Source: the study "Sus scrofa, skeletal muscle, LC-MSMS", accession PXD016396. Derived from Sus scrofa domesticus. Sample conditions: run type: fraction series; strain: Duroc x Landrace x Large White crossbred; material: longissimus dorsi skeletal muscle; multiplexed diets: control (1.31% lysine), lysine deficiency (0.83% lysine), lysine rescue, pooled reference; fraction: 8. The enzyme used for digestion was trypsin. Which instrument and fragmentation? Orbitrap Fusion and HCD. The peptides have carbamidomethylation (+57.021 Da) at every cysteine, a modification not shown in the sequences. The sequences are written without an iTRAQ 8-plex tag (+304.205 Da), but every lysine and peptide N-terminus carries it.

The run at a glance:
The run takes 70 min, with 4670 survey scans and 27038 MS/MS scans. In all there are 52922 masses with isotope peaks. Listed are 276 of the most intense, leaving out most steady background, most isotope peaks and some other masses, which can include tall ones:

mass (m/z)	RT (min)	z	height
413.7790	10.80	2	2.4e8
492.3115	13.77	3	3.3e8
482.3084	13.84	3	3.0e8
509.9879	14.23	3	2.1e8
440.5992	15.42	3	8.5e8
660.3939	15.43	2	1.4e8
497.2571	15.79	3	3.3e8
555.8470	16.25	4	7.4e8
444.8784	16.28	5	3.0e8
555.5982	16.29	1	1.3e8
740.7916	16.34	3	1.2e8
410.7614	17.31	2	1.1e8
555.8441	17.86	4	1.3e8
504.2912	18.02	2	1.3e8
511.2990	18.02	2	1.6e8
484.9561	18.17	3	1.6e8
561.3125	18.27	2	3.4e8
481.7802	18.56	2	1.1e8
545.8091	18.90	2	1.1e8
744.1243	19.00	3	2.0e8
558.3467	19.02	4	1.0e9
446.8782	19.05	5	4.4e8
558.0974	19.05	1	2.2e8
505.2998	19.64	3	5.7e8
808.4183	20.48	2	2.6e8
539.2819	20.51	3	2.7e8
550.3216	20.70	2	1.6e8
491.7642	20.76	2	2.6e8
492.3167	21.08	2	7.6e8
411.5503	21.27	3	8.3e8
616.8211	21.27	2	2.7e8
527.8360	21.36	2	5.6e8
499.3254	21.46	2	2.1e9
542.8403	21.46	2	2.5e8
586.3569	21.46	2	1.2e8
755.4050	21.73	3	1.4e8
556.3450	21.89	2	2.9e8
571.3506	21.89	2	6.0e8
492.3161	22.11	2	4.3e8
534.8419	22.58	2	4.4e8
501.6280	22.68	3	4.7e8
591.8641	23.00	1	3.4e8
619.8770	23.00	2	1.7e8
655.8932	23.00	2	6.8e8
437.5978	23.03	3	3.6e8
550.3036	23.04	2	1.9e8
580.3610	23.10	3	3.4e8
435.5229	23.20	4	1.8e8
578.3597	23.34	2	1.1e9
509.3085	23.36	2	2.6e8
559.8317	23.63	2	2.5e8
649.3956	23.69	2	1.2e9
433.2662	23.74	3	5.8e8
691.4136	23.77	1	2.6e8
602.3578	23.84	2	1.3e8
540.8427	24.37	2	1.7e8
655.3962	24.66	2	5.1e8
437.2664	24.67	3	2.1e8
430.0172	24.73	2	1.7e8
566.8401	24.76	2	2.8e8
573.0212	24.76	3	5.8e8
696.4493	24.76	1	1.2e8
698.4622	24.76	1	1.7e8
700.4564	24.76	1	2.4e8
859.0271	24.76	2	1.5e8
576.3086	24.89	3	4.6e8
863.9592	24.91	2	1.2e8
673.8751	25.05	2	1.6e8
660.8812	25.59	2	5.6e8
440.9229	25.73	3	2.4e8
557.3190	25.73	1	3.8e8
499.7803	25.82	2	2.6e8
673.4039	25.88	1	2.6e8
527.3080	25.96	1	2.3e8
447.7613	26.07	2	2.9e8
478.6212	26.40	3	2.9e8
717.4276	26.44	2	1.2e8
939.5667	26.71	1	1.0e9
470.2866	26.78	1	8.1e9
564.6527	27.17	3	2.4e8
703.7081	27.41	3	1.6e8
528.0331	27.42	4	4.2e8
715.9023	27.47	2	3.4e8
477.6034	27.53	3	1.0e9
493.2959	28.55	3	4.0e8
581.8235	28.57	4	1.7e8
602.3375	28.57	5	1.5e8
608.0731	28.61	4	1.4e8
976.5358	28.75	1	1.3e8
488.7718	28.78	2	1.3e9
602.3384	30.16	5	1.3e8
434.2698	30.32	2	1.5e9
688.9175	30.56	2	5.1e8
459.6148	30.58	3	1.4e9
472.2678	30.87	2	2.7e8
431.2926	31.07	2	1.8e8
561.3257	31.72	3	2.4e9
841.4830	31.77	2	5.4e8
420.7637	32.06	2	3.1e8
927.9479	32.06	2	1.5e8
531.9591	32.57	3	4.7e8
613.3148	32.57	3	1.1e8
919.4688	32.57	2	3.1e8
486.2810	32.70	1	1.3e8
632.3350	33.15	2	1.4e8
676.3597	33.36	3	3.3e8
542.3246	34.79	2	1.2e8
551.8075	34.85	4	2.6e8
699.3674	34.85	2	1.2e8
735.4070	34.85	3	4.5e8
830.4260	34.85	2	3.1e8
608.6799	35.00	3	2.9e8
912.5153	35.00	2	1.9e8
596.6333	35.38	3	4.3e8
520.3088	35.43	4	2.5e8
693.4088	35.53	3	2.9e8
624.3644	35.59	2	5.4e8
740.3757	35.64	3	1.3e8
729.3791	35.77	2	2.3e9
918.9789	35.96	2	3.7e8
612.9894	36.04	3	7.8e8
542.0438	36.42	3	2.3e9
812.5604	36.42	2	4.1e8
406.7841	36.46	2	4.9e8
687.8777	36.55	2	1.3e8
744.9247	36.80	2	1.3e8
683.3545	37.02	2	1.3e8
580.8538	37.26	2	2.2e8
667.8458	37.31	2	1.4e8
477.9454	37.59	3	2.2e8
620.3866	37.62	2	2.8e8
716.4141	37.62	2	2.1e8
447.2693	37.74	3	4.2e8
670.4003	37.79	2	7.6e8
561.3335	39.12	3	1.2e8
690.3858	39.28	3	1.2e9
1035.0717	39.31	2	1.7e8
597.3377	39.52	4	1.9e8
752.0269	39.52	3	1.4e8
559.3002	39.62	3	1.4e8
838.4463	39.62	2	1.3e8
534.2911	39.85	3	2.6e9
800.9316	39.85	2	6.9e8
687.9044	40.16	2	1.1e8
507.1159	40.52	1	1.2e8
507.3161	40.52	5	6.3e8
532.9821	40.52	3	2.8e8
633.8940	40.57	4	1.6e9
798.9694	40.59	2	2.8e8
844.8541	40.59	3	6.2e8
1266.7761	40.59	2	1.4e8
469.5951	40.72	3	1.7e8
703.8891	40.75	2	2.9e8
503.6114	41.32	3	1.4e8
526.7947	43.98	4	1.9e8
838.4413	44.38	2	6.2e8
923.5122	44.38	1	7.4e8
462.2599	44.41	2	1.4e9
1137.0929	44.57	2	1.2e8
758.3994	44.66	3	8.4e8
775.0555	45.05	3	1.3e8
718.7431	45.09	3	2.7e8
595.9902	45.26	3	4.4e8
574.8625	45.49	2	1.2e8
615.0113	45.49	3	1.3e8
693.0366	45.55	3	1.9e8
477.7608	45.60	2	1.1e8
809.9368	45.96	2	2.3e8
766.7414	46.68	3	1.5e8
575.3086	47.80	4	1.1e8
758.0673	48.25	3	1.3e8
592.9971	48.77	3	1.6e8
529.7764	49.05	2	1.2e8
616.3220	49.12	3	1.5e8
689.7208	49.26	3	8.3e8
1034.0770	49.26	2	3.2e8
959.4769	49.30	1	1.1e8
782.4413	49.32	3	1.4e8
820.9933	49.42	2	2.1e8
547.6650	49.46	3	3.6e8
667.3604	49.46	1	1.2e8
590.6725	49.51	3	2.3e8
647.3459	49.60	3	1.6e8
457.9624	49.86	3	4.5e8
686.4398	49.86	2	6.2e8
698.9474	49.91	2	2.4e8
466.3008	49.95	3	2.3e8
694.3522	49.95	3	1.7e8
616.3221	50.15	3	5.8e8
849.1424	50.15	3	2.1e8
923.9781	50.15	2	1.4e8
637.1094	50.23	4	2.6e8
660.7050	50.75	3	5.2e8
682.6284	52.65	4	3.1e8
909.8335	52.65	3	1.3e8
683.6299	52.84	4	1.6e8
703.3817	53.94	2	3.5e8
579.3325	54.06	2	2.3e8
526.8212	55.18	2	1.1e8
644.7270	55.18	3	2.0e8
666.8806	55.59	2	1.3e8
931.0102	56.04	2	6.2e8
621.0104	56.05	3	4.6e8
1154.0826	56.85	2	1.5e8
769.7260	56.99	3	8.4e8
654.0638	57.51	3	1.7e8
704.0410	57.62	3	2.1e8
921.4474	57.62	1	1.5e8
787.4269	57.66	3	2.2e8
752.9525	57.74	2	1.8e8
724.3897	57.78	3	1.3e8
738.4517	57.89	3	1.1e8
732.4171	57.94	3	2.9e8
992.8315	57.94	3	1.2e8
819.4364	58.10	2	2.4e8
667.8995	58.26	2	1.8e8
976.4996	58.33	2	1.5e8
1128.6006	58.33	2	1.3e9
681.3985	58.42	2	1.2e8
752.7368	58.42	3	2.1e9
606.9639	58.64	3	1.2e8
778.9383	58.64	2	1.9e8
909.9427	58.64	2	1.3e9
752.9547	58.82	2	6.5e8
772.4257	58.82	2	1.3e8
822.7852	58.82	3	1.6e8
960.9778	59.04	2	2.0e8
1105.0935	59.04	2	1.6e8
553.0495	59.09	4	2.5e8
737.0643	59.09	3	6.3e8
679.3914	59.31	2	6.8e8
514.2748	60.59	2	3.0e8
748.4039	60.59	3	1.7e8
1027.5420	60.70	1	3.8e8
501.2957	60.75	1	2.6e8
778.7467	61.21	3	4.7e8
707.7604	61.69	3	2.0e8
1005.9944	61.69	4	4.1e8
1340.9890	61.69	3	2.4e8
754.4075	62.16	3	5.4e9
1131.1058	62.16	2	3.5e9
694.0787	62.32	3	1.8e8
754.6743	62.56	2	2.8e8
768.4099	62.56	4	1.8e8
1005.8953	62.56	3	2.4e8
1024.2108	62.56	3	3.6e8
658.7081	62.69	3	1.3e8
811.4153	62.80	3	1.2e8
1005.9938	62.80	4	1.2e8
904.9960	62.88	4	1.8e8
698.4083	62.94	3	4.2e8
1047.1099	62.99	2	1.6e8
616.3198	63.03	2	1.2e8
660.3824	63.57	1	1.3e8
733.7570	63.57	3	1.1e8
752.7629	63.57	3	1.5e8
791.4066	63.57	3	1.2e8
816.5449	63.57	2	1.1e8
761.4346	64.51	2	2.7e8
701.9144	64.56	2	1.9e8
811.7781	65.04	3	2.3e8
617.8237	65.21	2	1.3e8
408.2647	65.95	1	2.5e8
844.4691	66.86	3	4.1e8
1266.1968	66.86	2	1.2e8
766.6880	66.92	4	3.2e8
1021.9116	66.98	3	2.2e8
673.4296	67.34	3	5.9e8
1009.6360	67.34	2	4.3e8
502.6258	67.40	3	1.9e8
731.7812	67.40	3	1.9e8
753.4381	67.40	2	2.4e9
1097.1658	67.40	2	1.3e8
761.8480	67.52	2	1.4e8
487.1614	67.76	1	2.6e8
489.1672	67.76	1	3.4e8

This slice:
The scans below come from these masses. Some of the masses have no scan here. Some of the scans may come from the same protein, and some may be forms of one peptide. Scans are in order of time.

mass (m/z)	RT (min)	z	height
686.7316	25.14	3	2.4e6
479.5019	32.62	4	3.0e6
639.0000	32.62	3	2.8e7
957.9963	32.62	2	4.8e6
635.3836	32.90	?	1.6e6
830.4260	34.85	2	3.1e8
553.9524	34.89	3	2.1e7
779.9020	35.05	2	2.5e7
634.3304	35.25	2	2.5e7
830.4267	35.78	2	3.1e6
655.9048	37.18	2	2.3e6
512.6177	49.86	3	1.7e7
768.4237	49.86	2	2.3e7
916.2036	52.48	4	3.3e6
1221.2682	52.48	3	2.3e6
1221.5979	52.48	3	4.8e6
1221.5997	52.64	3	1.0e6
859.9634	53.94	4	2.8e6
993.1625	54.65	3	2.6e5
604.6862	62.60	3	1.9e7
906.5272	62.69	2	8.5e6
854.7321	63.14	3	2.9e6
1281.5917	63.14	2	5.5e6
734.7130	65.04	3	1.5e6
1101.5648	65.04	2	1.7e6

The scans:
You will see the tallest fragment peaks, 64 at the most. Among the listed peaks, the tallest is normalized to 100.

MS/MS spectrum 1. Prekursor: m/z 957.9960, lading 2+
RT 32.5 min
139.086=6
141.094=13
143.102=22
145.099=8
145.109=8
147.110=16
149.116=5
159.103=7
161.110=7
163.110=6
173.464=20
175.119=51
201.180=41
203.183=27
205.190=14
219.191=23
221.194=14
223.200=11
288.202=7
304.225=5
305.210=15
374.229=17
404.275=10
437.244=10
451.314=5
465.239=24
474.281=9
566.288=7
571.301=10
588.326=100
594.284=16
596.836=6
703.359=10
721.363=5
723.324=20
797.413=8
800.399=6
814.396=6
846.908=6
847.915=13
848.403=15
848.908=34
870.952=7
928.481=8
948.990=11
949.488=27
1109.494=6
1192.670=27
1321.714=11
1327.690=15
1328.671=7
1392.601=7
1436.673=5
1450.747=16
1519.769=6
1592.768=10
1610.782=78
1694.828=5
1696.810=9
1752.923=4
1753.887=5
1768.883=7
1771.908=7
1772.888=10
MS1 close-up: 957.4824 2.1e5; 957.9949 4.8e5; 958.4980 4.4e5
Candidate: CEEGKDNWIR
Confidence in the match: very strong, 99%
Interpreted peaks:
- 175.119: y1 +R
- 288.202: y2 +I
- 474.281: y3 +W
- 588.326: y4 +N
- 703.359: y5 +D
- 1192.670: y7 +GK
- 596.836: y7(2+)
- 1321.714: y8 +E
- 1450.747: y9 +E
- 465.239: b1 +C
- 594.284: b2 +E
- 723.324: b3 +E
- 1327.690: b6 +GKD
- 721.363: b7(2+) +N
- 814.396: b8(2+) +W
- 870.952: b9(2+) +I
- 571.301: y4-NH3
- 1610.782: b8-NH3
- 437.244: a1
- 566.288: a2
- 948.990: precursor-H2O(2+)
- 949.488: precursor-NH3(2+)
- 305.210: intact tag

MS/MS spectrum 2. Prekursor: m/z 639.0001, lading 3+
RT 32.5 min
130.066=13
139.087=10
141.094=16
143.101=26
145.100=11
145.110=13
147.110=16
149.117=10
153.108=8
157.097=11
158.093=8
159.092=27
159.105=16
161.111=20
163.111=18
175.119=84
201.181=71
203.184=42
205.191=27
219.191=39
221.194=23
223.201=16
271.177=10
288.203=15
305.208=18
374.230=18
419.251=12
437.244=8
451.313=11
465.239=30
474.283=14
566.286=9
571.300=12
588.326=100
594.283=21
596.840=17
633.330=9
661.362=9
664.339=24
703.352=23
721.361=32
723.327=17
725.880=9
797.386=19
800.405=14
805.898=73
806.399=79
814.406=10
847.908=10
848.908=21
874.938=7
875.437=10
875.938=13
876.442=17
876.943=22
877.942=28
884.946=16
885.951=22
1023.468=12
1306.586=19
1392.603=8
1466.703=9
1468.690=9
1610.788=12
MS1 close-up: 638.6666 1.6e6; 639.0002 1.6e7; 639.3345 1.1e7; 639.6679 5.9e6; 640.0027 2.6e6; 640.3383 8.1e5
The same neutral mass as scan 1, at another charge and at about the same time. The peaks in common include scan 1's b7(2+), b8(2+), y1, y2, y3, y4, y5 and y7(2+).
Candidate: CEEGKDNWIR
Confidence in the match: very strong, 99%
Interpreted peaks:
- 175.119: y1 +R
- 288.203: y2 +I
- 474.283: y3 +W
- 588.326: y4 +N
- 703.352: y5 +D
- 596.840: y7(2+) +GK
- 661.362: y8(2+) +E
- 725.880: y9(2+) +E
- 465.239: b1 +C
- 594.283: b2 +E
- 723.327: b3 +E
- 664.339: b6(2+) +GKD
- 721.361: b7(2+) +N
- 814.406: b8(2+) +W
- 158.093: y1-NH3
- 271.177: y2-NH3
- 571.300: y4-NH3
- 1610.788: b8-NH3
- 805.898: b8-NH3(2+)
- 437.244: a1
- 566.286: a2
- 633.330: precursor-NH3(3+)
- 159.092: imm. W
- 806.399: b8-NH3(2+)+i

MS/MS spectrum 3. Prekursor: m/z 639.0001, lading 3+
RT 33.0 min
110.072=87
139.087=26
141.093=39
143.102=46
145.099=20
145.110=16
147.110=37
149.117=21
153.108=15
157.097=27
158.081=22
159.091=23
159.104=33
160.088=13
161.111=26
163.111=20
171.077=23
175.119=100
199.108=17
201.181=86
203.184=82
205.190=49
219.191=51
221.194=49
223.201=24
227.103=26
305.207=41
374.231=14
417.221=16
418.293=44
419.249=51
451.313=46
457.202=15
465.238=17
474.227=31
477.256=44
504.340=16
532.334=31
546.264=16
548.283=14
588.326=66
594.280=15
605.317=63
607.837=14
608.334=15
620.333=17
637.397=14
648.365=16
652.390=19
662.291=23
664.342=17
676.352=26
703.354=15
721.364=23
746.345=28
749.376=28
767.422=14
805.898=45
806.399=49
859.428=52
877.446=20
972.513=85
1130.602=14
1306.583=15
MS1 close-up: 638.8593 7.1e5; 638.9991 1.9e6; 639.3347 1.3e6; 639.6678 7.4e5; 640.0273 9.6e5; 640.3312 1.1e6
Same precursor as scan 2. Recurring here: scan 2's b1, b2, b6(2+), b7(2+), y1, y4 and y5.
Candidate: CEEGKDNWIR
Confidence in the match: very strong, 99%
Interpreted peaks:
- 175.119: y1 +R
- 588.326: y4 +NWI
- 703.354: y5 +D
- 465.238: b1 +C
- 594.280: b2 +E
- 664.342: b6(2+)
- 721.364: b7(2+) +N
- 805.898: b8-NH3(2+)
- 159.091: imm. W
- 806.399: b8-NH3(2+)+i
Probable co-eluting peptide: LLAEENQR, 2+, precursor 638.86. Ions: y3 417.221, y4 546.264, y6 746.345, y7 859.428

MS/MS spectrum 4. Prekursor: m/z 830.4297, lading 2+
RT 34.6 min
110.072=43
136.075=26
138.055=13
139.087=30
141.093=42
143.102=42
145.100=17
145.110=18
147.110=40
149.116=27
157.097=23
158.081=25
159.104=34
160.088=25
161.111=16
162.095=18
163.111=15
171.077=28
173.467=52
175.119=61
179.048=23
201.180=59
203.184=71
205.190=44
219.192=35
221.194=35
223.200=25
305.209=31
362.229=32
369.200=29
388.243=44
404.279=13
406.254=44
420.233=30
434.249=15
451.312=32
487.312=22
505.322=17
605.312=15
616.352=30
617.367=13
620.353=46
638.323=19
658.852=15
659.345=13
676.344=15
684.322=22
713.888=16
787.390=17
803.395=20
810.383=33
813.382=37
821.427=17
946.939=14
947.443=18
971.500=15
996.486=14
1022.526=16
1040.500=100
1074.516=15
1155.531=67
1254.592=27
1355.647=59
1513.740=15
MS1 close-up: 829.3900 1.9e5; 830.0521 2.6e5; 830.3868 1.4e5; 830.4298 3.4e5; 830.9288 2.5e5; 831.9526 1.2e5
Candidate: TVDTTAEQTSFR
Confidence in the match: strong, 90%
Interpreted peaks:
- 175.119: y1 +R
- 638.323: y5
- 1040.500: y9
- 1155.531: y10 +D
- 1254.592: y11 +V
- 406.254: b1 +T
- 505.322: b2 +V
- 620.353: b3 +D
- 1022.526: b7
- 487.312: b2-H2O
- 821.427: precursor-H2O(2+)
- 305.209: intact tag

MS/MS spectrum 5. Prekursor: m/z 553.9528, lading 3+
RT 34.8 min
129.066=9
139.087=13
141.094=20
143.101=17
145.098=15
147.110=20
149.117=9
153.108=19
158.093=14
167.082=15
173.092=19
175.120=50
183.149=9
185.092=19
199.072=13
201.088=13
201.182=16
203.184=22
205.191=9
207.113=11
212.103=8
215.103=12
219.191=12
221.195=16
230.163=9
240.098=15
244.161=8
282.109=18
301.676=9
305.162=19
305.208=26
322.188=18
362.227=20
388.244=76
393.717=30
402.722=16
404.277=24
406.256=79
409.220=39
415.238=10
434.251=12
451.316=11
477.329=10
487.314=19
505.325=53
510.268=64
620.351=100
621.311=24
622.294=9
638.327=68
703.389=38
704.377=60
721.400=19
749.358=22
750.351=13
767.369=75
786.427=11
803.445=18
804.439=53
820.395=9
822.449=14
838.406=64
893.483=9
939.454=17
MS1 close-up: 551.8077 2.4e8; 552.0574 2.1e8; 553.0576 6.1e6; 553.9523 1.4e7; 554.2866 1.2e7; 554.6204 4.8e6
The same neutral mass as scan 4, in a different charge state and at about the same time. Shared peaks include that scan's b1, b2, b3, y1 and y5.
Candidate: TVDTTAEQTSFR
Confidence in the match: very strong, 99%
Interpreted peaks:
- 175.120: y1 +R
- 322.188: y2 +F
- 409.220: y3 +S
- 510.268: y4 +T
- 638.327: y5 +Q
- 767.369: y6 +E
- 838.406: y7 +A
- 939.454: y8 +T
- 406.256: b1 +T
- 505.325: b2 +V
- 620.351: b3 +D
- 721.400: b4 +T
- 822.449: b5 +T
- 893.483: b6 +A
- 158.093: y1-NH3
- 305.162: y2-NH3
- 749.358: y6-H2O
- 750.351: y6-NH3
- 820.395: y7-H2O
- 487.314: b2-H2O
- 703.389: b4-H2O
- 804.439: b5-H2O
- 477.329: a2
- 145.098: internal TA-CO
- 173.092: internal TA
- 201.088: internal AE
- 215.103: internal VD

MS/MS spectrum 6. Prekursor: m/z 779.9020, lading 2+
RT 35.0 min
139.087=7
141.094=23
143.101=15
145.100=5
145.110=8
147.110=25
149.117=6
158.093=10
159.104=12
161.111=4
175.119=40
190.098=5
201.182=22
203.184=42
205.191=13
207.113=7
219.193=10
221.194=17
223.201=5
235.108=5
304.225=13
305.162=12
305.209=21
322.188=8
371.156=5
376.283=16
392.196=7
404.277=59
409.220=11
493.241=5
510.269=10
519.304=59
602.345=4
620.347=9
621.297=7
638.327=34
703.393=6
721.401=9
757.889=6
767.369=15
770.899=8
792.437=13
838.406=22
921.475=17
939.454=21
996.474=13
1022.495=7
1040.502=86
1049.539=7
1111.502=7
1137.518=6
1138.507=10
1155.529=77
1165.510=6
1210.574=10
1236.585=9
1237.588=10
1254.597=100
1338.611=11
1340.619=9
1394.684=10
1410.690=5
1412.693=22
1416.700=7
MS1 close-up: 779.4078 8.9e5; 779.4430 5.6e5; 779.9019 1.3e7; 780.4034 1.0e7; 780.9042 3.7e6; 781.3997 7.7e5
Against scan 5, this peptide measures about 101.05 Da lighter. Recurring here: that scan's y1, y2, y3, y4, y5, y6, y7 and y8. Shifted by that mass: scan 5's b3 to 519.304 (b2 here), b5 to 721.401 (b4 here), b6 to 792.437 (b5 here).
Candidate: VDTTAEQTSFR
Confidence in the match: very strong, 99%
Interpreted peaks:
- 175.119: y1 +R
- 322.188: y2 +F
- 409.220: y3 +S
- 510.269: y4 +T
- 638.327: y5 +Q
- 767.369: y6 +E
- 838.406: y7 +A
- 939.454: y8 +T
- 1040.502: y9 +T
- 1155.529: y10 +D
- 519.304: b2 +VD
- 721.401: b4 +TT
- 792.437: b5 +A
- 1049.539: b7 +EQ
- 158.093: y1-NH3
- 305.162: y2-NH3
- 392.196: y3-NH3
- 493.241: y4-NH3
- 621.297: y5-NH3
- 1022.495: y9-H2O
- 1137.518: y10-H2O
- 1138.507: y10-NH3
- 602.345: b3-H2O
- 703.393: b4-H2O
- 376.283: a1
- 770.899: precursor-H2O(2+)
- 207.113: internal SF-CO
- 235.108: internal SF

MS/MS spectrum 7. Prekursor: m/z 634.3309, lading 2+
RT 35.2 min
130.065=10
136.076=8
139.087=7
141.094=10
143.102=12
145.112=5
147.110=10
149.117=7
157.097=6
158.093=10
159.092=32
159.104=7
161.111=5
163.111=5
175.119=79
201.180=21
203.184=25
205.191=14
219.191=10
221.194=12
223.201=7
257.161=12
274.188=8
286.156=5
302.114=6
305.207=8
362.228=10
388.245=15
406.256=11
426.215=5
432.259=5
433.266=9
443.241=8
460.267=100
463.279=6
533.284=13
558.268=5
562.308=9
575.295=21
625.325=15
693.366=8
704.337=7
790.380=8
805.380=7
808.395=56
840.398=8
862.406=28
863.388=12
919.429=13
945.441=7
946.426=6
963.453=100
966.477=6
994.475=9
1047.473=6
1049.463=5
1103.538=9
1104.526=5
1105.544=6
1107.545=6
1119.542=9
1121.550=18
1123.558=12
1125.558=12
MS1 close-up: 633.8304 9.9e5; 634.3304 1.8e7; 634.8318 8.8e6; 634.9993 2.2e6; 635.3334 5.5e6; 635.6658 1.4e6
Candidate: TGTEDWVR
Confidence in the match: very strong, 99%
Interpreted peaks:
- 175.119: y1 +R
- 274.188: y2 +V
- 460.267: y3 +W
- 575.295: y4 +D
- 704.337: y5 +E
- 805.380: y6 +T
- 862.406: y7 +G
- 406.256: b1 +T
- 463.279: b2 +G
- 693.366: b4 +TE
- 808.395: b5 +D
- 994.475: b6 +W
- 158.093: y1-NH3
- 257.161: y2-NH3
- 443.241: y3-NH3
- 558.268: y4-NH3
- 790.380: b5-H2O
- 966.477: a6
- 625.325: precursor-H2O(2+)
- 286.156: internal WV
- 302.114: internal DW
- 159.092: imm. W

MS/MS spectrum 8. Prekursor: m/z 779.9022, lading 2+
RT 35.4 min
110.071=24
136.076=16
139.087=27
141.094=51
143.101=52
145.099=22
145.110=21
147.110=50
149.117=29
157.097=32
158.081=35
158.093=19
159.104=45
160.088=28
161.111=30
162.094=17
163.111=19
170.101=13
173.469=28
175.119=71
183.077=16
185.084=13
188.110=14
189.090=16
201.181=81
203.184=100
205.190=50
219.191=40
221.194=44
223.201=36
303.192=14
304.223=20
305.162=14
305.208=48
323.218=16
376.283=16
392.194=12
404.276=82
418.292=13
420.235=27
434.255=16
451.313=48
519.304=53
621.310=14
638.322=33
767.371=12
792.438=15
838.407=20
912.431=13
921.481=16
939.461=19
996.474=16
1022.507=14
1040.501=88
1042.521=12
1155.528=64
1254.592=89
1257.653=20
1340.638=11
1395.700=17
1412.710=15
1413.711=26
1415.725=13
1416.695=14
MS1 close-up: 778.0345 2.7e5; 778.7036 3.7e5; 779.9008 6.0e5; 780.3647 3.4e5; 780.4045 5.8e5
The same precursor as scan 6 and at about the same time. Shared peaks include scan 6's b5, y1, y5, y6, y7, y8, y9 and y10.
Candidate: VDTTAEQTSFR
Confidence in the match: very strong, 99%
Interpreted peaks:
- 175.119: y1 +R
- 638.322: y5
- 767.371: y6 +E
- 838.407: y7 +A
- 939.461: y8 +T
- 1040.501: y9 +T
- 1155.528: y10 +D
- 404.276: b1 +V
- 519.304: b2 +D
- 792.438: b5 +TTA
- 921.481: b6 +E
- 158.093: y1-NH3
- 305.162: y2-NH3
- 392.194: y3-NH3
- 621.310: y5-NH3
- 1022.507: y9-H2O
- 376.283: a1

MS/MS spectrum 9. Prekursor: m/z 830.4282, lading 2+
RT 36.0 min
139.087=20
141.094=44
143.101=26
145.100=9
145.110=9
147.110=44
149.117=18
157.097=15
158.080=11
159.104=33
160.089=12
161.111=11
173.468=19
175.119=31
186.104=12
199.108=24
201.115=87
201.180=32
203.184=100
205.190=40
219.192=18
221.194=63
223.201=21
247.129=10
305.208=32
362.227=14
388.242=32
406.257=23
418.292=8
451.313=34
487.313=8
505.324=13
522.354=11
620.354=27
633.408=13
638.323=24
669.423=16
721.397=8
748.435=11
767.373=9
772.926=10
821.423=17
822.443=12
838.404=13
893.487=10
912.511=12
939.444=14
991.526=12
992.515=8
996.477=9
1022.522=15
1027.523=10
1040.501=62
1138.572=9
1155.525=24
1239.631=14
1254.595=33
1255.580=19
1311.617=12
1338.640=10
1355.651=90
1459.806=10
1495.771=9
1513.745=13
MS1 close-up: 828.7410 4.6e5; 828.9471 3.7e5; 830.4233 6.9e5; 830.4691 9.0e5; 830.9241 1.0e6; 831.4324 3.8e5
Same precursor as scan 4. Shared peaks include that scan's b2, b3, b7, y1, y5, y9, y10 and y11.
Candidate: TVDTTAEQTSFR
Confidence in the match: very strong, 99%
Interpreted peaks:
- 175.119: y1 +R
- 638.323: y5
- 767.373: y6 +E
- 838.404: y7 +A
- 939.444: y8 +T
- 1040.501: y9 +T
- 1155.525: y10 +D
- 1254.595: y11 +V
- 406.257: b1 +T
- 505.324: b2 +V
- 620.354: b3 +D
- 721.397: b4 +T
- 822.443: b5 +T
- 893.487: b6 +A
- 1022.522: b7 +E
- 487.313: b2-H2O
- 821.423: precursor-H2O(2+)

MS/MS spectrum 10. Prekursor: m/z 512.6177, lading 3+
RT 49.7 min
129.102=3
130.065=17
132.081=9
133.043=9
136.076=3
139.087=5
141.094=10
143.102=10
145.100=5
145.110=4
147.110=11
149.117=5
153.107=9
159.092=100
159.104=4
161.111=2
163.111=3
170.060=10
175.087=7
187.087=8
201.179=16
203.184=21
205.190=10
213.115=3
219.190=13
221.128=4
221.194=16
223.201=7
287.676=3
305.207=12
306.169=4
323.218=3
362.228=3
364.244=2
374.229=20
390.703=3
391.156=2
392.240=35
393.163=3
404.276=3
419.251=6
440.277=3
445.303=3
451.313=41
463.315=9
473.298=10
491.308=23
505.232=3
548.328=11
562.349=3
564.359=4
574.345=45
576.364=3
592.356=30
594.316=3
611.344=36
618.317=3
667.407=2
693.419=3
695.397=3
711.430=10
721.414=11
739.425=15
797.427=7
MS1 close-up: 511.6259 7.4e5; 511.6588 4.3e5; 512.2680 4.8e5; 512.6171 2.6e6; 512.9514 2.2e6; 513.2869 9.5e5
Candidate: SVTFWCK
Confidence in the match: very strong, 99%
Interpreted peaks:
- 451.313: y1 +K
- 611.344: y2 +C
- 797.427: y3 +W
- 392.240: b1 +S
- 491.308: b2 +V
- 592.356: b3 +T
- 739.425: b4 +F
- 594.316: y2-NH3
- 390.703: y3-NH3(2+)
- 473.298: b2-H2O
- 574.345: b3-H2O
- 721.414: b4-H2O
- 364.244: a1
- 463.315: a2
- 564.359: a3
- 711.430: a4
- 133.043: imm. C(cam)
- 159.092: imm. W

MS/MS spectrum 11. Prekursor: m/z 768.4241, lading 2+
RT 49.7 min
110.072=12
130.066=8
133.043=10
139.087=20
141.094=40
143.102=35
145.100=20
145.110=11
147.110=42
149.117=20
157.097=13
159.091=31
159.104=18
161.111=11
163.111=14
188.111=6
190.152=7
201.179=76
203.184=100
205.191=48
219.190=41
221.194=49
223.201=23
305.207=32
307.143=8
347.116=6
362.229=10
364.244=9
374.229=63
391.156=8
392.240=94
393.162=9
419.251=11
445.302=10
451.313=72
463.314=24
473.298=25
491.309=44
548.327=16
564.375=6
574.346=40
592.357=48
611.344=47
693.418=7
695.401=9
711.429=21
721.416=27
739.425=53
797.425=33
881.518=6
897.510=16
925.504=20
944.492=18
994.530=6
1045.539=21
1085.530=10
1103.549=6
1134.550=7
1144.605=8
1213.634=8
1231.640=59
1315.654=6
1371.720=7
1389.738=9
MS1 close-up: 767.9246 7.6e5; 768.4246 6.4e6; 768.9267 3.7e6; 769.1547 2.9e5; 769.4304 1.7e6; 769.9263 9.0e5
The same neutral mass as scan 10, in a different charge state and at about the same time. Shared peaks include that scan's b1, b2, b3, b4, y1, y2 and y3.
Candidate: SVTFWCK
Confidence in the match: very strong, 99%
Interpreted peaks:
- 451.313: y1 +K
- 611.344: y2 +C
- 797.425: y3 +W
- 944.492: y4 +F
- 1045.539: y5 +T
- 1144.605: y6 +V
- 392.240: b1 +S
- 491.309: b2 +V
- 592.357: b3 +T
- 739.425: b4 +F
- 925.504: b5 +W
- 1085.530: b6 +C
- 473.298: b2-H2O
- 574.346: b3-H2O
- 721.416: b4-H2O
- 364.244: a1
- 463.314: a2
- 711.429: a4
- 897.510: a5
- 133.043: imm. C(cam)
- 159.091: imm. W

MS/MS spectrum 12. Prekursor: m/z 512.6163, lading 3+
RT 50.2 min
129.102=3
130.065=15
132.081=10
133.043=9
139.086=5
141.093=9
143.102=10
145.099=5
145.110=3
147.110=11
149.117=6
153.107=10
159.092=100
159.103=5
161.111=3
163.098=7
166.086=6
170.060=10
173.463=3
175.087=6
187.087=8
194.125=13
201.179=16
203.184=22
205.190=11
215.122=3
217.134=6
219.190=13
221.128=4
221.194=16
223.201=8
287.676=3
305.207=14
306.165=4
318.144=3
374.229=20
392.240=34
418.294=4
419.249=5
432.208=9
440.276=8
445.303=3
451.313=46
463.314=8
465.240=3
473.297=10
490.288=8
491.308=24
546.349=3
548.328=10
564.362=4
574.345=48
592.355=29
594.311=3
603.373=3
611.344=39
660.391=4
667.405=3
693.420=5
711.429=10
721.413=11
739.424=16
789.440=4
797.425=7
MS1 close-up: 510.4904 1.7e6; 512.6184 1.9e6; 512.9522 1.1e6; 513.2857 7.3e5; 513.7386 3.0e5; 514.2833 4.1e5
The same precursor as scan 10 and at about the same time. Shared peaks include scan 10's b1, b2, b3, b4, y1, y2 and y3.
Candidate: SVTFWCK
Confidence in the match: very strong, 99%
Interpreted peaks:
- 451.313: y1 +K
- 611.344: y2 +C
- 797.425: y3 +W
- 392.240: b1 +S
- 491.308: b2 +V
- 592.355: b3 +T
- 739.424: b4 +F
- 594.311: y2-NH3
- 473.297: b2-H2O
- 574.345: b3-H2O
- 721.413: b4-H2O
- 463.314: a2
- 564.362: a3
- 711.429: a4
- 133.043: imm. C(cam)
- 159.092: imm. W
- 305.207: intact tag

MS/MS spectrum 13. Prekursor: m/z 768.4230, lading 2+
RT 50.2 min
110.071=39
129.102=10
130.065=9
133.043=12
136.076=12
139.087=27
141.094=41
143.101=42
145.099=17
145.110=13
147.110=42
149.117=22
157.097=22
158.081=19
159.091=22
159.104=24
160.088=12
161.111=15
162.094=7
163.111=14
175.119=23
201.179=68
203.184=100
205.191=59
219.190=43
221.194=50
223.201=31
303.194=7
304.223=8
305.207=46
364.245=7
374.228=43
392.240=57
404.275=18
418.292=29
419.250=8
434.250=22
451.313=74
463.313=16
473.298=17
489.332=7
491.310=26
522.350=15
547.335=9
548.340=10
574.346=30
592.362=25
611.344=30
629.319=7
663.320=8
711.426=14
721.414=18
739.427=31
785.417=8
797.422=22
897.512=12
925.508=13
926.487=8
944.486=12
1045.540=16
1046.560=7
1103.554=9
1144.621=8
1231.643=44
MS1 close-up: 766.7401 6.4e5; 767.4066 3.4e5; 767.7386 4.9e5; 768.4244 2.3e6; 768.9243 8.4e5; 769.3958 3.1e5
Same neutral mass as scan 10, at another charge. Recurring here: scan 10's b1, b2, b3, b4, y1, y2 and y3.
Candidate: SVTFWCK
Confidence in the match: very strong, 99%
Interpreted peaks:
- 451.313: y1 +K
- 611.344: y2 +C
- 797.422: y3 +W
- 944.486: y4 +F
- 1045.540: y5 +T
- 1144.621: y6 +V
- 392.240: b1 +S
- 491.310: b2 +V
- 592.362: b3 +T
- 739.427: b4 +F
- 925.508: b5 +W
- 473.298: b2-H2O
- 574.346: b3-H2O
- 721.414: b4-H2O
- 364.245: a1
- 463.313: a2
- 711.426: a4
- 897.512: a5
- 133.043: imm. C(cam)
- 159.091: imm. W

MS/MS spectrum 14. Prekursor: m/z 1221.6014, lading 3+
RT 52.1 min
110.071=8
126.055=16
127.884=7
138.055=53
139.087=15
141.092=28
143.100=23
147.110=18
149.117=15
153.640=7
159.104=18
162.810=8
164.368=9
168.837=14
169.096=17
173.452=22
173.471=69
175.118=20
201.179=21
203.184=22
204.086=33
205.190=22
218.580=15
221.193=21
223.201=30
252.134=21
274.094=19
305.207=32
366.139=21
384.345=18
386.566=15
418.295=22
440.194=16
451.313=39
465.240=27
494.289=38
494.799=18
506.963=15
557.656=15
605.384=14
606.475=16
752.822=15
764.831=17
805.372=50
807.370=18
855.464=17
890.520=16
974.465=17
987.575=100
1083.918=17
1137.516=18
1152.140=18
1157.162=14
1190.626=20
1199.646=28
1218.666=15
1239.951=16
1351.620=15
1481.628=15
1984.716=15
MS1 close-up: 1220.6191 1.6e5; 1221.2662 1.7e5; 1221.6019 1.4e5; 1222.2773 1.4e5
Candidate: CGPGEPAYVDEPVNM[Oxidation]SAPATVPDPPENVK selected as M+1
Confidence in the match: very weak, 25%
Could also be: CGPGEP[Oxidation]AYVDEPVNMSAPATVPDPPENVK selected as M+1 [very weak, 10%]; CGPGEPAYVDEP[Oxidation]VNMSAPATVPDPPENVK selected as M+1 [very weak, 10%]; CGPGEPAYVDEPVNMSAP[Oxidation]ATVPDPPENVK selected as M+1 [very weak, 10%]
Too few site-determining ions to place the modification firmly.
Interpreted peaks under the best match:
- 451.313: y1 +K
- 890.520: y5
- 987.575: y6 +P
- 494.289: y6(2+)
- 1199.646: y8 +PD
- 465.240: b1 +C
- 805.372: b5

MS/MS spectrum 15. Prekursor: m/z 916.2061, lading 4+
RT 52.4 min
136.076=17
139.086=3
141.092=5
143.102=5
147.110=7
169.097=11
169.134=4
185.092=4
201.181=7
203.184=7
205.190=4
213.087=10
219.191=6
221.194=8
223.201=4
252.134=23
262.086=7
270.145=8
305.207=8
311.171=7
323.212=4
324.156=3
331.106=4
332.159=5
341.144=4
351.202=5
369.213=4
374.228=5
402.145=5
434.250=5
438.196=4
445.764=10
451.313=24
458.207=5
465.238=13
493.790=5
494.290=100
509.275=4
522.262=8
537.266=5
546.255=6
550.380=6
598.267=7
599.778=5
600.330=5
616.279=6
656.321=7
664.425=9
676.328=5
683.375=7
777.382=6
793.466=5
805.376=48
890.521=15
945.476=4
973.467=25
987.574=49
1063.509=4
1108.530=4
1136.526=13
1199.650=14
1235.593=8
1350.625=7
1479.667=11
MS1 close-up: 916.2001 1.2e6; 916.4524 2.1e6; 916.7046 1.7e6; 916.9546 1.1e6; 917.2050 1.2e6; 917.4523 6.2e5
Candidate: CGPGEPAYVDEPVNM[Oxidation]SAPATVPDPPENVK
Confidence in the match: very strong, 99%
Interpreted peaks:
- 451.313: y1 +K
- 550.380: y2 +V
- 664.425: y3 +N
- 793.466: y4 +E
- 890.521: y5 +P
- 445.764: y5(2+)
- 987.574: y6 +P
- 494.290: y6(2+)
- 1199.650: y8 +PD
- 600.330: y8(2+)
- 465.238: b1 +C
- 522.262: b2 +G
- 676.328: b4 +PG
- 805.376: b5 +E
- 973.467: b7 +PA
- 1136.526: b8 +Y
- 1235.593: b9 +V
- 1350.625: b10 +D
- 1479.667: b11 +E
- 777.382: a5
- 945.476: a7
- 1108.530: a8
- 169.097: internal PA
- 185.092: internal PD-CO
- 213.087: internal PD
- 252.134: internal PAT-H2O
- 262.086: internal NM[Oxidation]
- 270.145: internal PAT
- 311.171: internal PVN
- 324.156: internal PPE
- 332.159: internal PAY
- 341.144: internal PEN
- 369.213: internal PATV
- 438.196: internal PPEN
- 458.207: internal PVNM[Oxidation]
- 537.266: internal PPENV
- 546.255: internal PAYVD
- 136.076: imm. Y

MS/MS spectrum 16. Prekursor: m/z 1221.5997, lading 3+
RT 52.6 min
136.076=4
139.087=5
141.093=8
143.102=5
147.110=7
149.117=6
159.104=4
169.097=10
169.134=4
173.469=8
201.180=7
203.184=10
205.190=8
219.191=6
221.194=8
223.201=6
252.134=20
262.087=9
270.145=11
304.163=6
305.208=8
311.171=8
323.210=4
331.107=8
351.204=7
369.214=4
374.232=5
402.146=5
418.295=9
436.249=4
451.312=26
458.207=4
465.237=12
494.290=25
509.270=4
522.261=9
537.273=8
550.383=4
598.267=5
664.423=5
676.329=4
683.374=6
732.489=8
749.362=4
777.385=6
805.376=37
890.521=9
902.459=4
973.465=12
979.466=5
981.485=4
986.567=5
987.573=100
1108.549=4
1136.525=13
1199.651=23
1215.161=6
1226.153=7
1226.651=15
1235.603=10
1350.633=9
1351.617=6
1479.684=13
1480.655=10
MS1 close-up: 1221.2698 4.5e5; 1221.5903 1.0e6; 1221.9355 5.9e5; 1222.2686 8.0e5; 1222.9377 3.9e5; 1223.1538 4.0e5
Candidate: CGPGEPAYVDEPVNM[Oxidation]SAPATVPDPPENVK selected as M+1
Confidence in the match: weak, 50%
Could also be: CGPGEPAYVDEP[Oxidation]VNMSAPATVPDPPENVK selected as M+1 [very weak, 20%]; CGPGEPAYVDEPVNMSAP[Oxidation]ATVPDPPENVK selected as M+1 [very weak, 20%]
Too few site-determining ions to place the modification firmly.
Interpreted peaks under the best match:
- 451.312: y1 +K
- 550.383: y2 +V
- 664.423: y3 +N
- 890.521: y5 +PE
- 987.573: y6 +P
- 494.290: y6(2+)
- 1199.651: y8 +PD
- 465.237: b1 +C
- 522.261: b2 +G
- 676.329: b4 +PG
- 805.376: b5 +E
- 973.465: b7 +PA
- 1136.525: b8 +Y
- 1235.603: b9 +V
- 1350.633: b10 +D
- 777.385: a5
- 169.097: internal PA
- 252.134: internal PAT-H2O
- 270.145: internal PAT
- 311.171: internal PVN
- 369.214: internal PATV
- 458.207: internal PVNM[Oxidation]
- 136.076: imm. Y

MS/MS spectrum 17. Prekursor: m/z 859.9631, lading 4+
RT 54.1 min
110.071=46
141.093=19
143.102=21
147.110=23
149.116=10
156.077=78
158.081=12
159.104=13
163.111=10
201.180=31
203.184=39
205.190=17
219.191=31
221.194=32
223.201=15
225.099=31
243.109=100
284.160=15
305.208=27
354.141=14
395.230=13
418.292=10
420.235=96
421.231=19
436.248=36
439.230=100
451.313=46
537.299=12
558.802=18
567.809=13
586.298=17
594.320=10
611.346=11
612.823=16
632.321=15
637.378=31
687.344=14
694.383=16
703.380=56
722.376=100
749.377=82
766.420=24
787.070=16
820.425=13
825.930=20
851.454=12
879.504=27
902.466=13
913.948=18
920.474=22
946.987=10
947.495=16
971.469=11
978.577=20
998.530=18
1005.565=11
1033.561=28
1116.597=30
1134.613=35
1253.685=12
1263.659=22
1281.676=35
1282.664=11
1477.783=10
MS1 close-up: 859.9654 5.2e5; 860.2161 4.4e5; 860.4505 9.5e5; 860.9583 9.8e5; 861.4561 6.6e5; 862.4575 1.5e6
Candidate: DPDCKPTIDLETHDIVVIEGEK selected as M+1
Confidence in the match: very strong, 99%
Interpreted peaks:
- 451.313: y1 +K
- 637.378: y3 +GE
- 766.420: y4 +E
- 879.504: y5 +I
- 978.577: y6 +V
- 420.235: b1 +D
- 632.321: b3 +PD
- 612.823: b5(2+) +CK
- 825.930: b9(2+)
- 946.987: b11(2+) +LE
- 749.377: b14(3+) +THD
- 787.070: b15(3+) +I
- 998.530: y15-H2O(2+)
- 354.141: internal THD
- 902.466: internal PDCKP
- 110.071: imm. H
- 947.495: b11(2+)+i

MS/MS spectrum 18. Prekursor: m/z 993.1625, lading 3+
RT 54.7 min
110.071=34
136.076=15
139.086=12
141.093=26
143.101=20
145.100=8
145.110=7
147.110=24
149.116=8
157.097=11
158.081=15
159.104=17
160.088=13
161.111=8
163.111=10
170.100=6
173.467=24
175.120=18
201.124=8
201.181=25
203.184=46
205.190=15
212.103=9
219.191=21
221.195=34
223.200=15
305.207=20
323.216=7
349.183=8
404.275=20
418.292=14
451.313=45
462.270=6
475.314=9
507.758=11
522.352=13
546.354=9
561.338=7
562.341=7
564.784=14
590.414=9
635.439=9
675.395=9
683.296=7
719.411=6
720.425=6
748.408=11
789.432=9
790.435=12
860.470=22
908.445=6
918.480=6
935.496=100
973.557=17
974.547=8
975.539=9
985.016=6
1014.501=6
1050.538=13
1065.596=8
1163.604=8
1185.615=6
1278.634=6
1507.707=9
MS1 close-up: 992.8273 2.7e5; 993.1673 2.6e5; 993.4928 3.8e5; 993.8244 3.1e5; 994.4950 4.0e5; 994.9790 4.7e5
Candidate: VAAENAIGQ[Deamidated]SDYCEVEDSVLAK
Confidence in the match: weak, 50%
Could also be: VAAENAIGQSDYCEVEDSVLAK selected as M+1 [weak, 40%]
A deamidated peptide is hard to tell from a heavier isotope of the unmodified one.
Interpreted peaks under the best match:
- 451.313: y1 +K
- 522.352: y2 +A
- 635.439: y3 +L
- 1065.596: y7
- 404.275: b1 +V
- 475.314: b2 +A
- 546.354: b3 +A
- 675.395: b4 +E
- 789.432: b5 +N
- 860.470: b6 +A
- 973.557: b7 +I
- 1507.707: b12-NH3
- 136.076: imm. Y
- 305.207: intact tag

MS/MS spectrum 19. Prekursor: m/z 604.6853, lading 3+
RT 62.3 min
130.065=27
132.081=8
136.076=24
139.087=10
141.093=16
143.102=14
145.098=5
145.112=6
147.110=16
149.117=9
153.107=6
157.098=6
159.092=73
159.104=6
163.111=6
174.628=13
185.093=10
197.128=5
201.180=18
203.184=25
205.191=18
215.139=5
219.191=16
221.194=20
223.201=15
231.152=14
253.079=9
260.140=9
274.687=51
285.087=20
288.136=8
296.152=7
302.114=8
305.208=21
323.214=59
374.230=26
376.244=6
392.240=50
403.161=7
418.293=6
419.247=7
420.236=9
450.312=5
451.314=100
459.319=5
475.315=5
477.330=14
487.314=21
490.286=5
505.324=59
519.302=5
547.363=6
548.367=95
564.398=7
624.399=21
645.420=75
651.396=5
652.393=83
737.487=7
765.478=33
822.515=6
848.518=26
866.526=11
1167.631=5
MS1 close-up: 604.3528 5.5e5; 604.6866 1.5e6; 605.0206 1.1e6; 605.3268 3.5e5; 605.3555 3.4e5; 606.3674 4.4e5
Candidate: SIFLTWDPPK
Confidence in the match: very strong, 99%
Interpreted peaks:
- 451.314: y1 +K
- 548.367: y2 +P
- 274.687: y2(2+)
- 645.420: y3 +P
- 323.214: y3(2+)
- 392.240: b1 +S
- 505.324: b2 +I
- 652.393: b3 +F
- 765.478: b4 +L
- 866.526: b5 +T
- 1167.631: b7 +WD
- 487.314: b2-H2O
- 848.518: b5-H2O
- 477.330: a2
- 624.399: a3
- 197.128: internal LT-H2O
- 215.139: internal LT
- 302.114: internal WD
- 403.161: internal TWD
- 159.092: imm. W

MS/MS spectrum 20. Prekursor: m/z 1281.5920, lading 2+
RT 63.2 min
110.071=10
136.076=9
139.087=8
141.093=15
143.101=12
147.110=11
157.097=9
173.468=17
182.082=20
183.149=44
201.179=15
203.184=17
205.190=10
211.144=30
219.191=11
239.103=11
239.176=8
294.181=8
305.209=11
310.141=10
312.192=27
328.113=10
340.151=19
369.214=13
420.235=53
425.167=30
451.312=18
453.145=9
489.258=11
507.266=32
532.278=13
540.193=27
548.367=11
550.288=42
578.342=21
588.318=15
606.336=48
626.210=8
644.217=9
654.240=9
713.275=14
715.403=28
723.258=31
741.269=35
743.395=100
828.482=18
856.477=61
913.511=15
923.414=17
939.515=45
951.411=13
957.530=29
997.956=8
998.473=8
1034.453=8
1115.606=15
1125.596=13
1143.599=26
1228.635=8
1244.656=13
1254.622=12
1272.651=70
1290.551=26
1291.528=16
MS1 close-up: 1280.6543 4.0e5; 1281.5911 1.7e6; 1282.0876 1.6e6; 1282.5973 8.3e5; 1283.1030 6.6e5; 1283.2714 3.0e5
Candidate: DSVHLTWEPPDDDGGSPLTGY
Confidence in the match: very strong, 99%
Interpreted peaks:
- 182.082: y1 +Y
- 239.103: y2 +G
- 340.151: y3 +T
- 550.288: y5 +PL
- 1290.551: y13
- 420.235: b1 +D
- 507.266: b2 +S
- 606.336: b3 +V
- 743.395: b4 +H
- 856.477: b5 +L
- 957.530: b6 +T
- 1143.599: b7 +W
- 1272.651: b8 +E
- 532.278: y5-H2O
- 489.258: b2-H2O
- 588.318: b3-H2O
- 939.515: b6-H2O
- 1125.596: b7-H2O
- 1254.622: b8-H2O
- 997.956: b16-H2O(2+)
- 578.342: a3
- 715.403: a4
- 828.482: a5
- 1115.606: a7
- 1244.656: a8
- 183.149: internal PL-CO
- 211.144: internal PL
- 294.181: internal PLT-H2O
- 310.141: internal PPD
- 312.192: internal PLT
- 328.113: internal PDD
- 369.214: internal PLTG
- 425.167: internal PPDD
- 540.193: internal PPDDD
- 110.071: imm. H
- 136.076: imm. Y

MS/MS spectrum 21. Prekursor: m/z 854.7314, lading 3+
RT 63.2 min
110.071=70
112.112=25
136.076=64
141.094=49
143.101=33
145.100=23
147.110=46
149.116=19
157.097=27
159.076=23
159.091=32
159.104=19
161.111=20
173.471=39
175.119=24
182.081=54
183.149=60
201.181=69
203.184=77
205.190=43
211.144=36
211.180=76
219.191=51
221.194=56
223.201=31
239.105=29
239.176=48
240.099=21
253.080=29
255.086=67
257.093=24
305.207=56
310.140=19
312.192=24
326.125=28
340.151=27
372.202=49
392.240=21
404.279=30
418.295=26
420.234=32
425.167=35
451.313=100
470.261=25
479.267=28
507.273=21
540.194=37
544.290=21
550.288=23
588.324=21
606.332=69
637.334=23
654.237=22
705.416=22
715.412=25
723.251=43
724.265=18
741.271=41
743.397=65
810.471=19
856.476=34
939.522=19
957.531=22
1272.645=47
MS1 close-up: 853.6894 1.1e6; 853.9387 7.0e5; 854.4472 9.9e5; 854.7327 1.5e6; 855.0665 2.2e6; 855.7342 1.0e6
Same neutral mass as scan 20, at another charge and at about the same time. The peaks in common include scan 20's b4, b5, b6, b8, y1, y2, y3 and y5.
Candidate: DSVHLTWEPPDDDGGSPLTGY
Confidence in the match: very strong, 99%
Interpreted peaks:
- 182.081: y1 +Y
- 239.105: y2 +G
- 340.151: y3 +T
- 550.288: y5 +PL
- 420.234: b1 +D
- 507.273: b2 +S
- 606.332: b3 +V
- 743.397: b4 +H
- 372.202: b4(2+)
- 856.476: b5 +L
- 957.531: b6 +T
- 479.267: b6(2+)
- 1272.645: b8 +WE
- 588.324: b3-H2O
- 939.522: b6-H2O
- 470.261: b6-H2O(2+)
- 392.240: a1
- 310.140: internal PPD
- 312.192: internal PLT
- 425.167: internal PPDD
- 540.194: internal PPDDD
- 110.071: imm. H
- 136.076: imm. Y
- 159.091: imm. W

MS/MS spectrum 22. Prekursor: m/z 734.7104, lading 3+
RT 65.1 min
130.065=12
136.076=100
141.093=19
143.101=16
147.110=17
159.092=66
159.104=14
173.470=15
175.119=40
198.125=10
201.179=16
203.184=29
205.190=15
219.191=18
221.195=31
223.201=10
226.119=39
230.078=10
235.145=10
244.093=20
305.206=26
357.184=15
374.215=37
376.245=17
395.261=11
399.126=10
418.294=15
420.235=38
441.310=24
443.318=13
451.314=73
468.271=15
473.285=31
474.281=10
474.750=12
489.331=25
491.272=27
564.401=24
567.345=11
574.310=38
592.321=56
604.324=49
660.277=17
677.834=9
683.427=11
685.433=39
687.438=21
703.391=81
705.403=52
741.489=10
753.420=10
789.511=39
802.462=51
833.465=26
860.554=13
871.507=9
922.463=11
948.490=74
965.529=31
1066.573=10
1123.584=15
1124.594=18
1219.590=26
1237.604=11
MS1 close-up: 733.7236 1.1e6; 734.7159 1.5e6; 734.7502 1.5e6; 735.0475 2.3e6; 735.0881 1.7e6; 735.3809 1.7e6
Candidate: DATLQDMGTYVVMVGAAR
Confidence in the match: very strong, 99%
Interpreted peaks:
- 175.119: y1 +R
- 374.215: y4 +GAA
- 473.285: y5 +V
- 604.324: y6 +M
- 703.391: y7 +V
- 802.462: y8 +V
- 965.529: y9 +Y
- 1066.573: y10 +T
- 1123.584: y11 +G
- 420.235: b1 +D
- 491.272: b2 +A
- 592.321: b3 +T
- 705.403: b4 +L
- 833.465: b5 +Q
- 948.490: b6 +D
- 1237.604: b9 +MGT
- 357.184: y4-NH3
- 474.750: y9-NH3(2+)
- 574.310: b3-H2O
- 1219.590: b9-H2O
- 244.093: internal QD
- 136.076: imm. Y
- 1124.594: y11+i

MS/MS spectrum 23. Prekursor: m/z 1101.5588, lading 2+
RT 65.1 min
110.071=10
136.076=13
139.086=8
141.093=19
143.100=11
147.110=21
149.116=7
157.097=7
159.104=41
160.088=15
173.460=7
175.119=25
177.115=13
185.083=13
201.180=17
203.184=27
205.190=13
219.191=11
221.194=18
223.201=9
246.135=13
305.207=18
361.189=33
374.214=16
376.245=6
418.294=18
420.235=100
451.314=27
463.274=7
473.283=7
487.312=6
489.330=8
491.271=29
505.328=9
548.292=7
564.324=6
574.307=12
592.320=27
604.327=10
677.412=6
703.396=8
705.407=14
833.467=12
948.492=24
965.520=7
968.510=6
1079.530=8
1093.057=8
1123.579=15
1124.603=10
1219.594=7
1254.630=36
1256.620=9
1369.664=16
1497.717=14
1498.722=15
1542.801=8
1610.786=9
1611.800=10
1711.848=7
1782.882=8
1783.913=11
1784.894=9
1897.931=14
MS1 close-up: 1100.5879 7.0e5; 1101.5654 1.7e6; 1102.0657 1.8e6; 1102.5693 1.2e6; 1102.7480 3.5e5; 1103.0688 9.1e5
The same neutral mass as scan 22, in a different charge state and at about the same time. Recurring here: scan 22's b6, y1, y4, y5, y6, y7, y9 and y11.
Candidate: DATLQDMGTYVVMVGAAR
Confidence in the match: very strong, 99%
Interpreted peaks:
- 175.119: y1 +R
- 374.214: y4 +GAA
- 473.283: y5 +V
- 604.327: y6 +M
- 703.396: y7 +V
- 965.520: y9 +YV
- 1123.579: y11 +GT
- 1254.630: y12 +M
- 1369.664: y13 +D
- 1497.717: y14 +Q
- 1610.786: y15 +L
- 1711.848: y16 +T
- 1782.882: y17 +A
- 420.235: b1 +D
- 491.271: b2 +A
- 592.320: b3 +T
- 705.407: b4 +L
- 833.467: b5 +Q
- 948.492: b6 +D
- 1079.530: b7 +M
- 574.307: b3-H2O
- 1219.594: b9-H2O
- 463.274: a2
- 564.324: a3
- 677.412: a4
- 1093.057: precursor-NH3(2+)
- 157.097: internal VG
- 136.076: imm. Y
- 1498.722: y14+i
- 1611.800: y15+i

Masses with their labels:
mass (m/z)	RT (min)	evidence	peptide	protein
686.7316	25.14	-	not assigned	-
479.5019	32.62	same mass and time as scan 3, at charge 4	CEEGKDNWIR	Titin (A0A480SN35)
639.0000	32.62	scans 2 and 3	CEEGKDNWIR	Titin (A0A480SN35)
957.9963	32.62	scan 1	CEEGKDNWIR	Titin (A0A480SN35)
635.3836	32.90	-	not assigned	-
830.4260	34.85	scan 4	TVDTTAEQTSFR	Titin (A0A480SN35)
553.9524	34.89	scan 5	TVDTTAEQTSFR	Titin (A0A480SN35)
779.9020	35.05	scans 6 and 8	VDTTAEQTSFR	Titin (A0A480SN35)
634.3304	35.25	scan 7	TGTEDWVR	Titin (A0A480SN35)
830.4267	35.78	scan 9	TVDTTAEQTSFR	Titin (A0A480SN35)
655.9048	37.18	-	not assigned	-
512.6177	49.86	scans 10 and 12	SVTFWCK	Titin (A0A480SN35)
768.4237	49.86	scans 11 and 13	SVTFWCK	Titin (A0A480SN35)
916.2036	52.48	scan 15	CGPGEPAYVDEPVNM[Oxidation]SAPATVPDPPENVK	Titin (A0A480SN35)
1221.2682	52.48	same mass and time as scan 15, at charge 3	CGPGEPAYVDEPVNM[Oxidation]SAPATVPDPPENVK	Titin (A0A480SN35)
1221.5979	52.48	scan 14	CGPGEPAYVDEPVNM[Oxidation]SAPATVPDPPENVK selected as M+1 (only a guess)	Titin (A0A480SN35), if the peptide is right
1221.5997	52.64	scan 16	CGPGEPAYVDEPVNM[Oxidation]SAPATVPDPPENVK selected as M+1 (site uncertain)	Titin (A0A480SN35)
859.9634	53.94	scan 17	DPDCKPTIDLETHDIVVIEGEK selected as M+1	Titin (A0A480SN35)
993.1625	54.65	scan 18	VAAENAIGQ[Deamidated]SDYCEVEDSVLAK (uncertain)	Titin (A0A480SN35)
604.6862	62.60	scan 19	SIFLTWDPPK	Titin (A0A480SN35)
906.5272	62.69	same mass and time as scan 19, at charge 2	SIFLTWDPPK	Titin (A0A480SN35)
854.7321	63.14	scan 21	DSVHLTWEPPDDDGGSPLTGY	Titin (A0A480SN35)
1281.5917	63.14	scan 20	DSVHLTWEPPDDDGGSPLTGY	Titin (A0A480SN35)
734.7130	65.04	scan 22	DATLQDMGTYVVMVGAAR	Titin (A0A480SN35)
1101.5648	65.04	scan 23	DATLQDMGTYVVMVGAAR	Titin (A0A480SN35)

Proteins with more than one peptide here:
- Scans 1, 2, 3, 4, 5, 6, 7, 8, 9, 10, 11, 12, 13, 15, 16, 17, 18, 19, 20, 21, 22 and 23: 11 peptides of Titin (A0A480SN35). These scans cover residues 7387-7404, 7525-7531, 7819-7830, 8106-8115, 8277-8297, 8342-8370, 8378-8387, 8800-8807, 8932-8953 and 9157-9178 of its 28113 residues. Scan 14 may belong here too.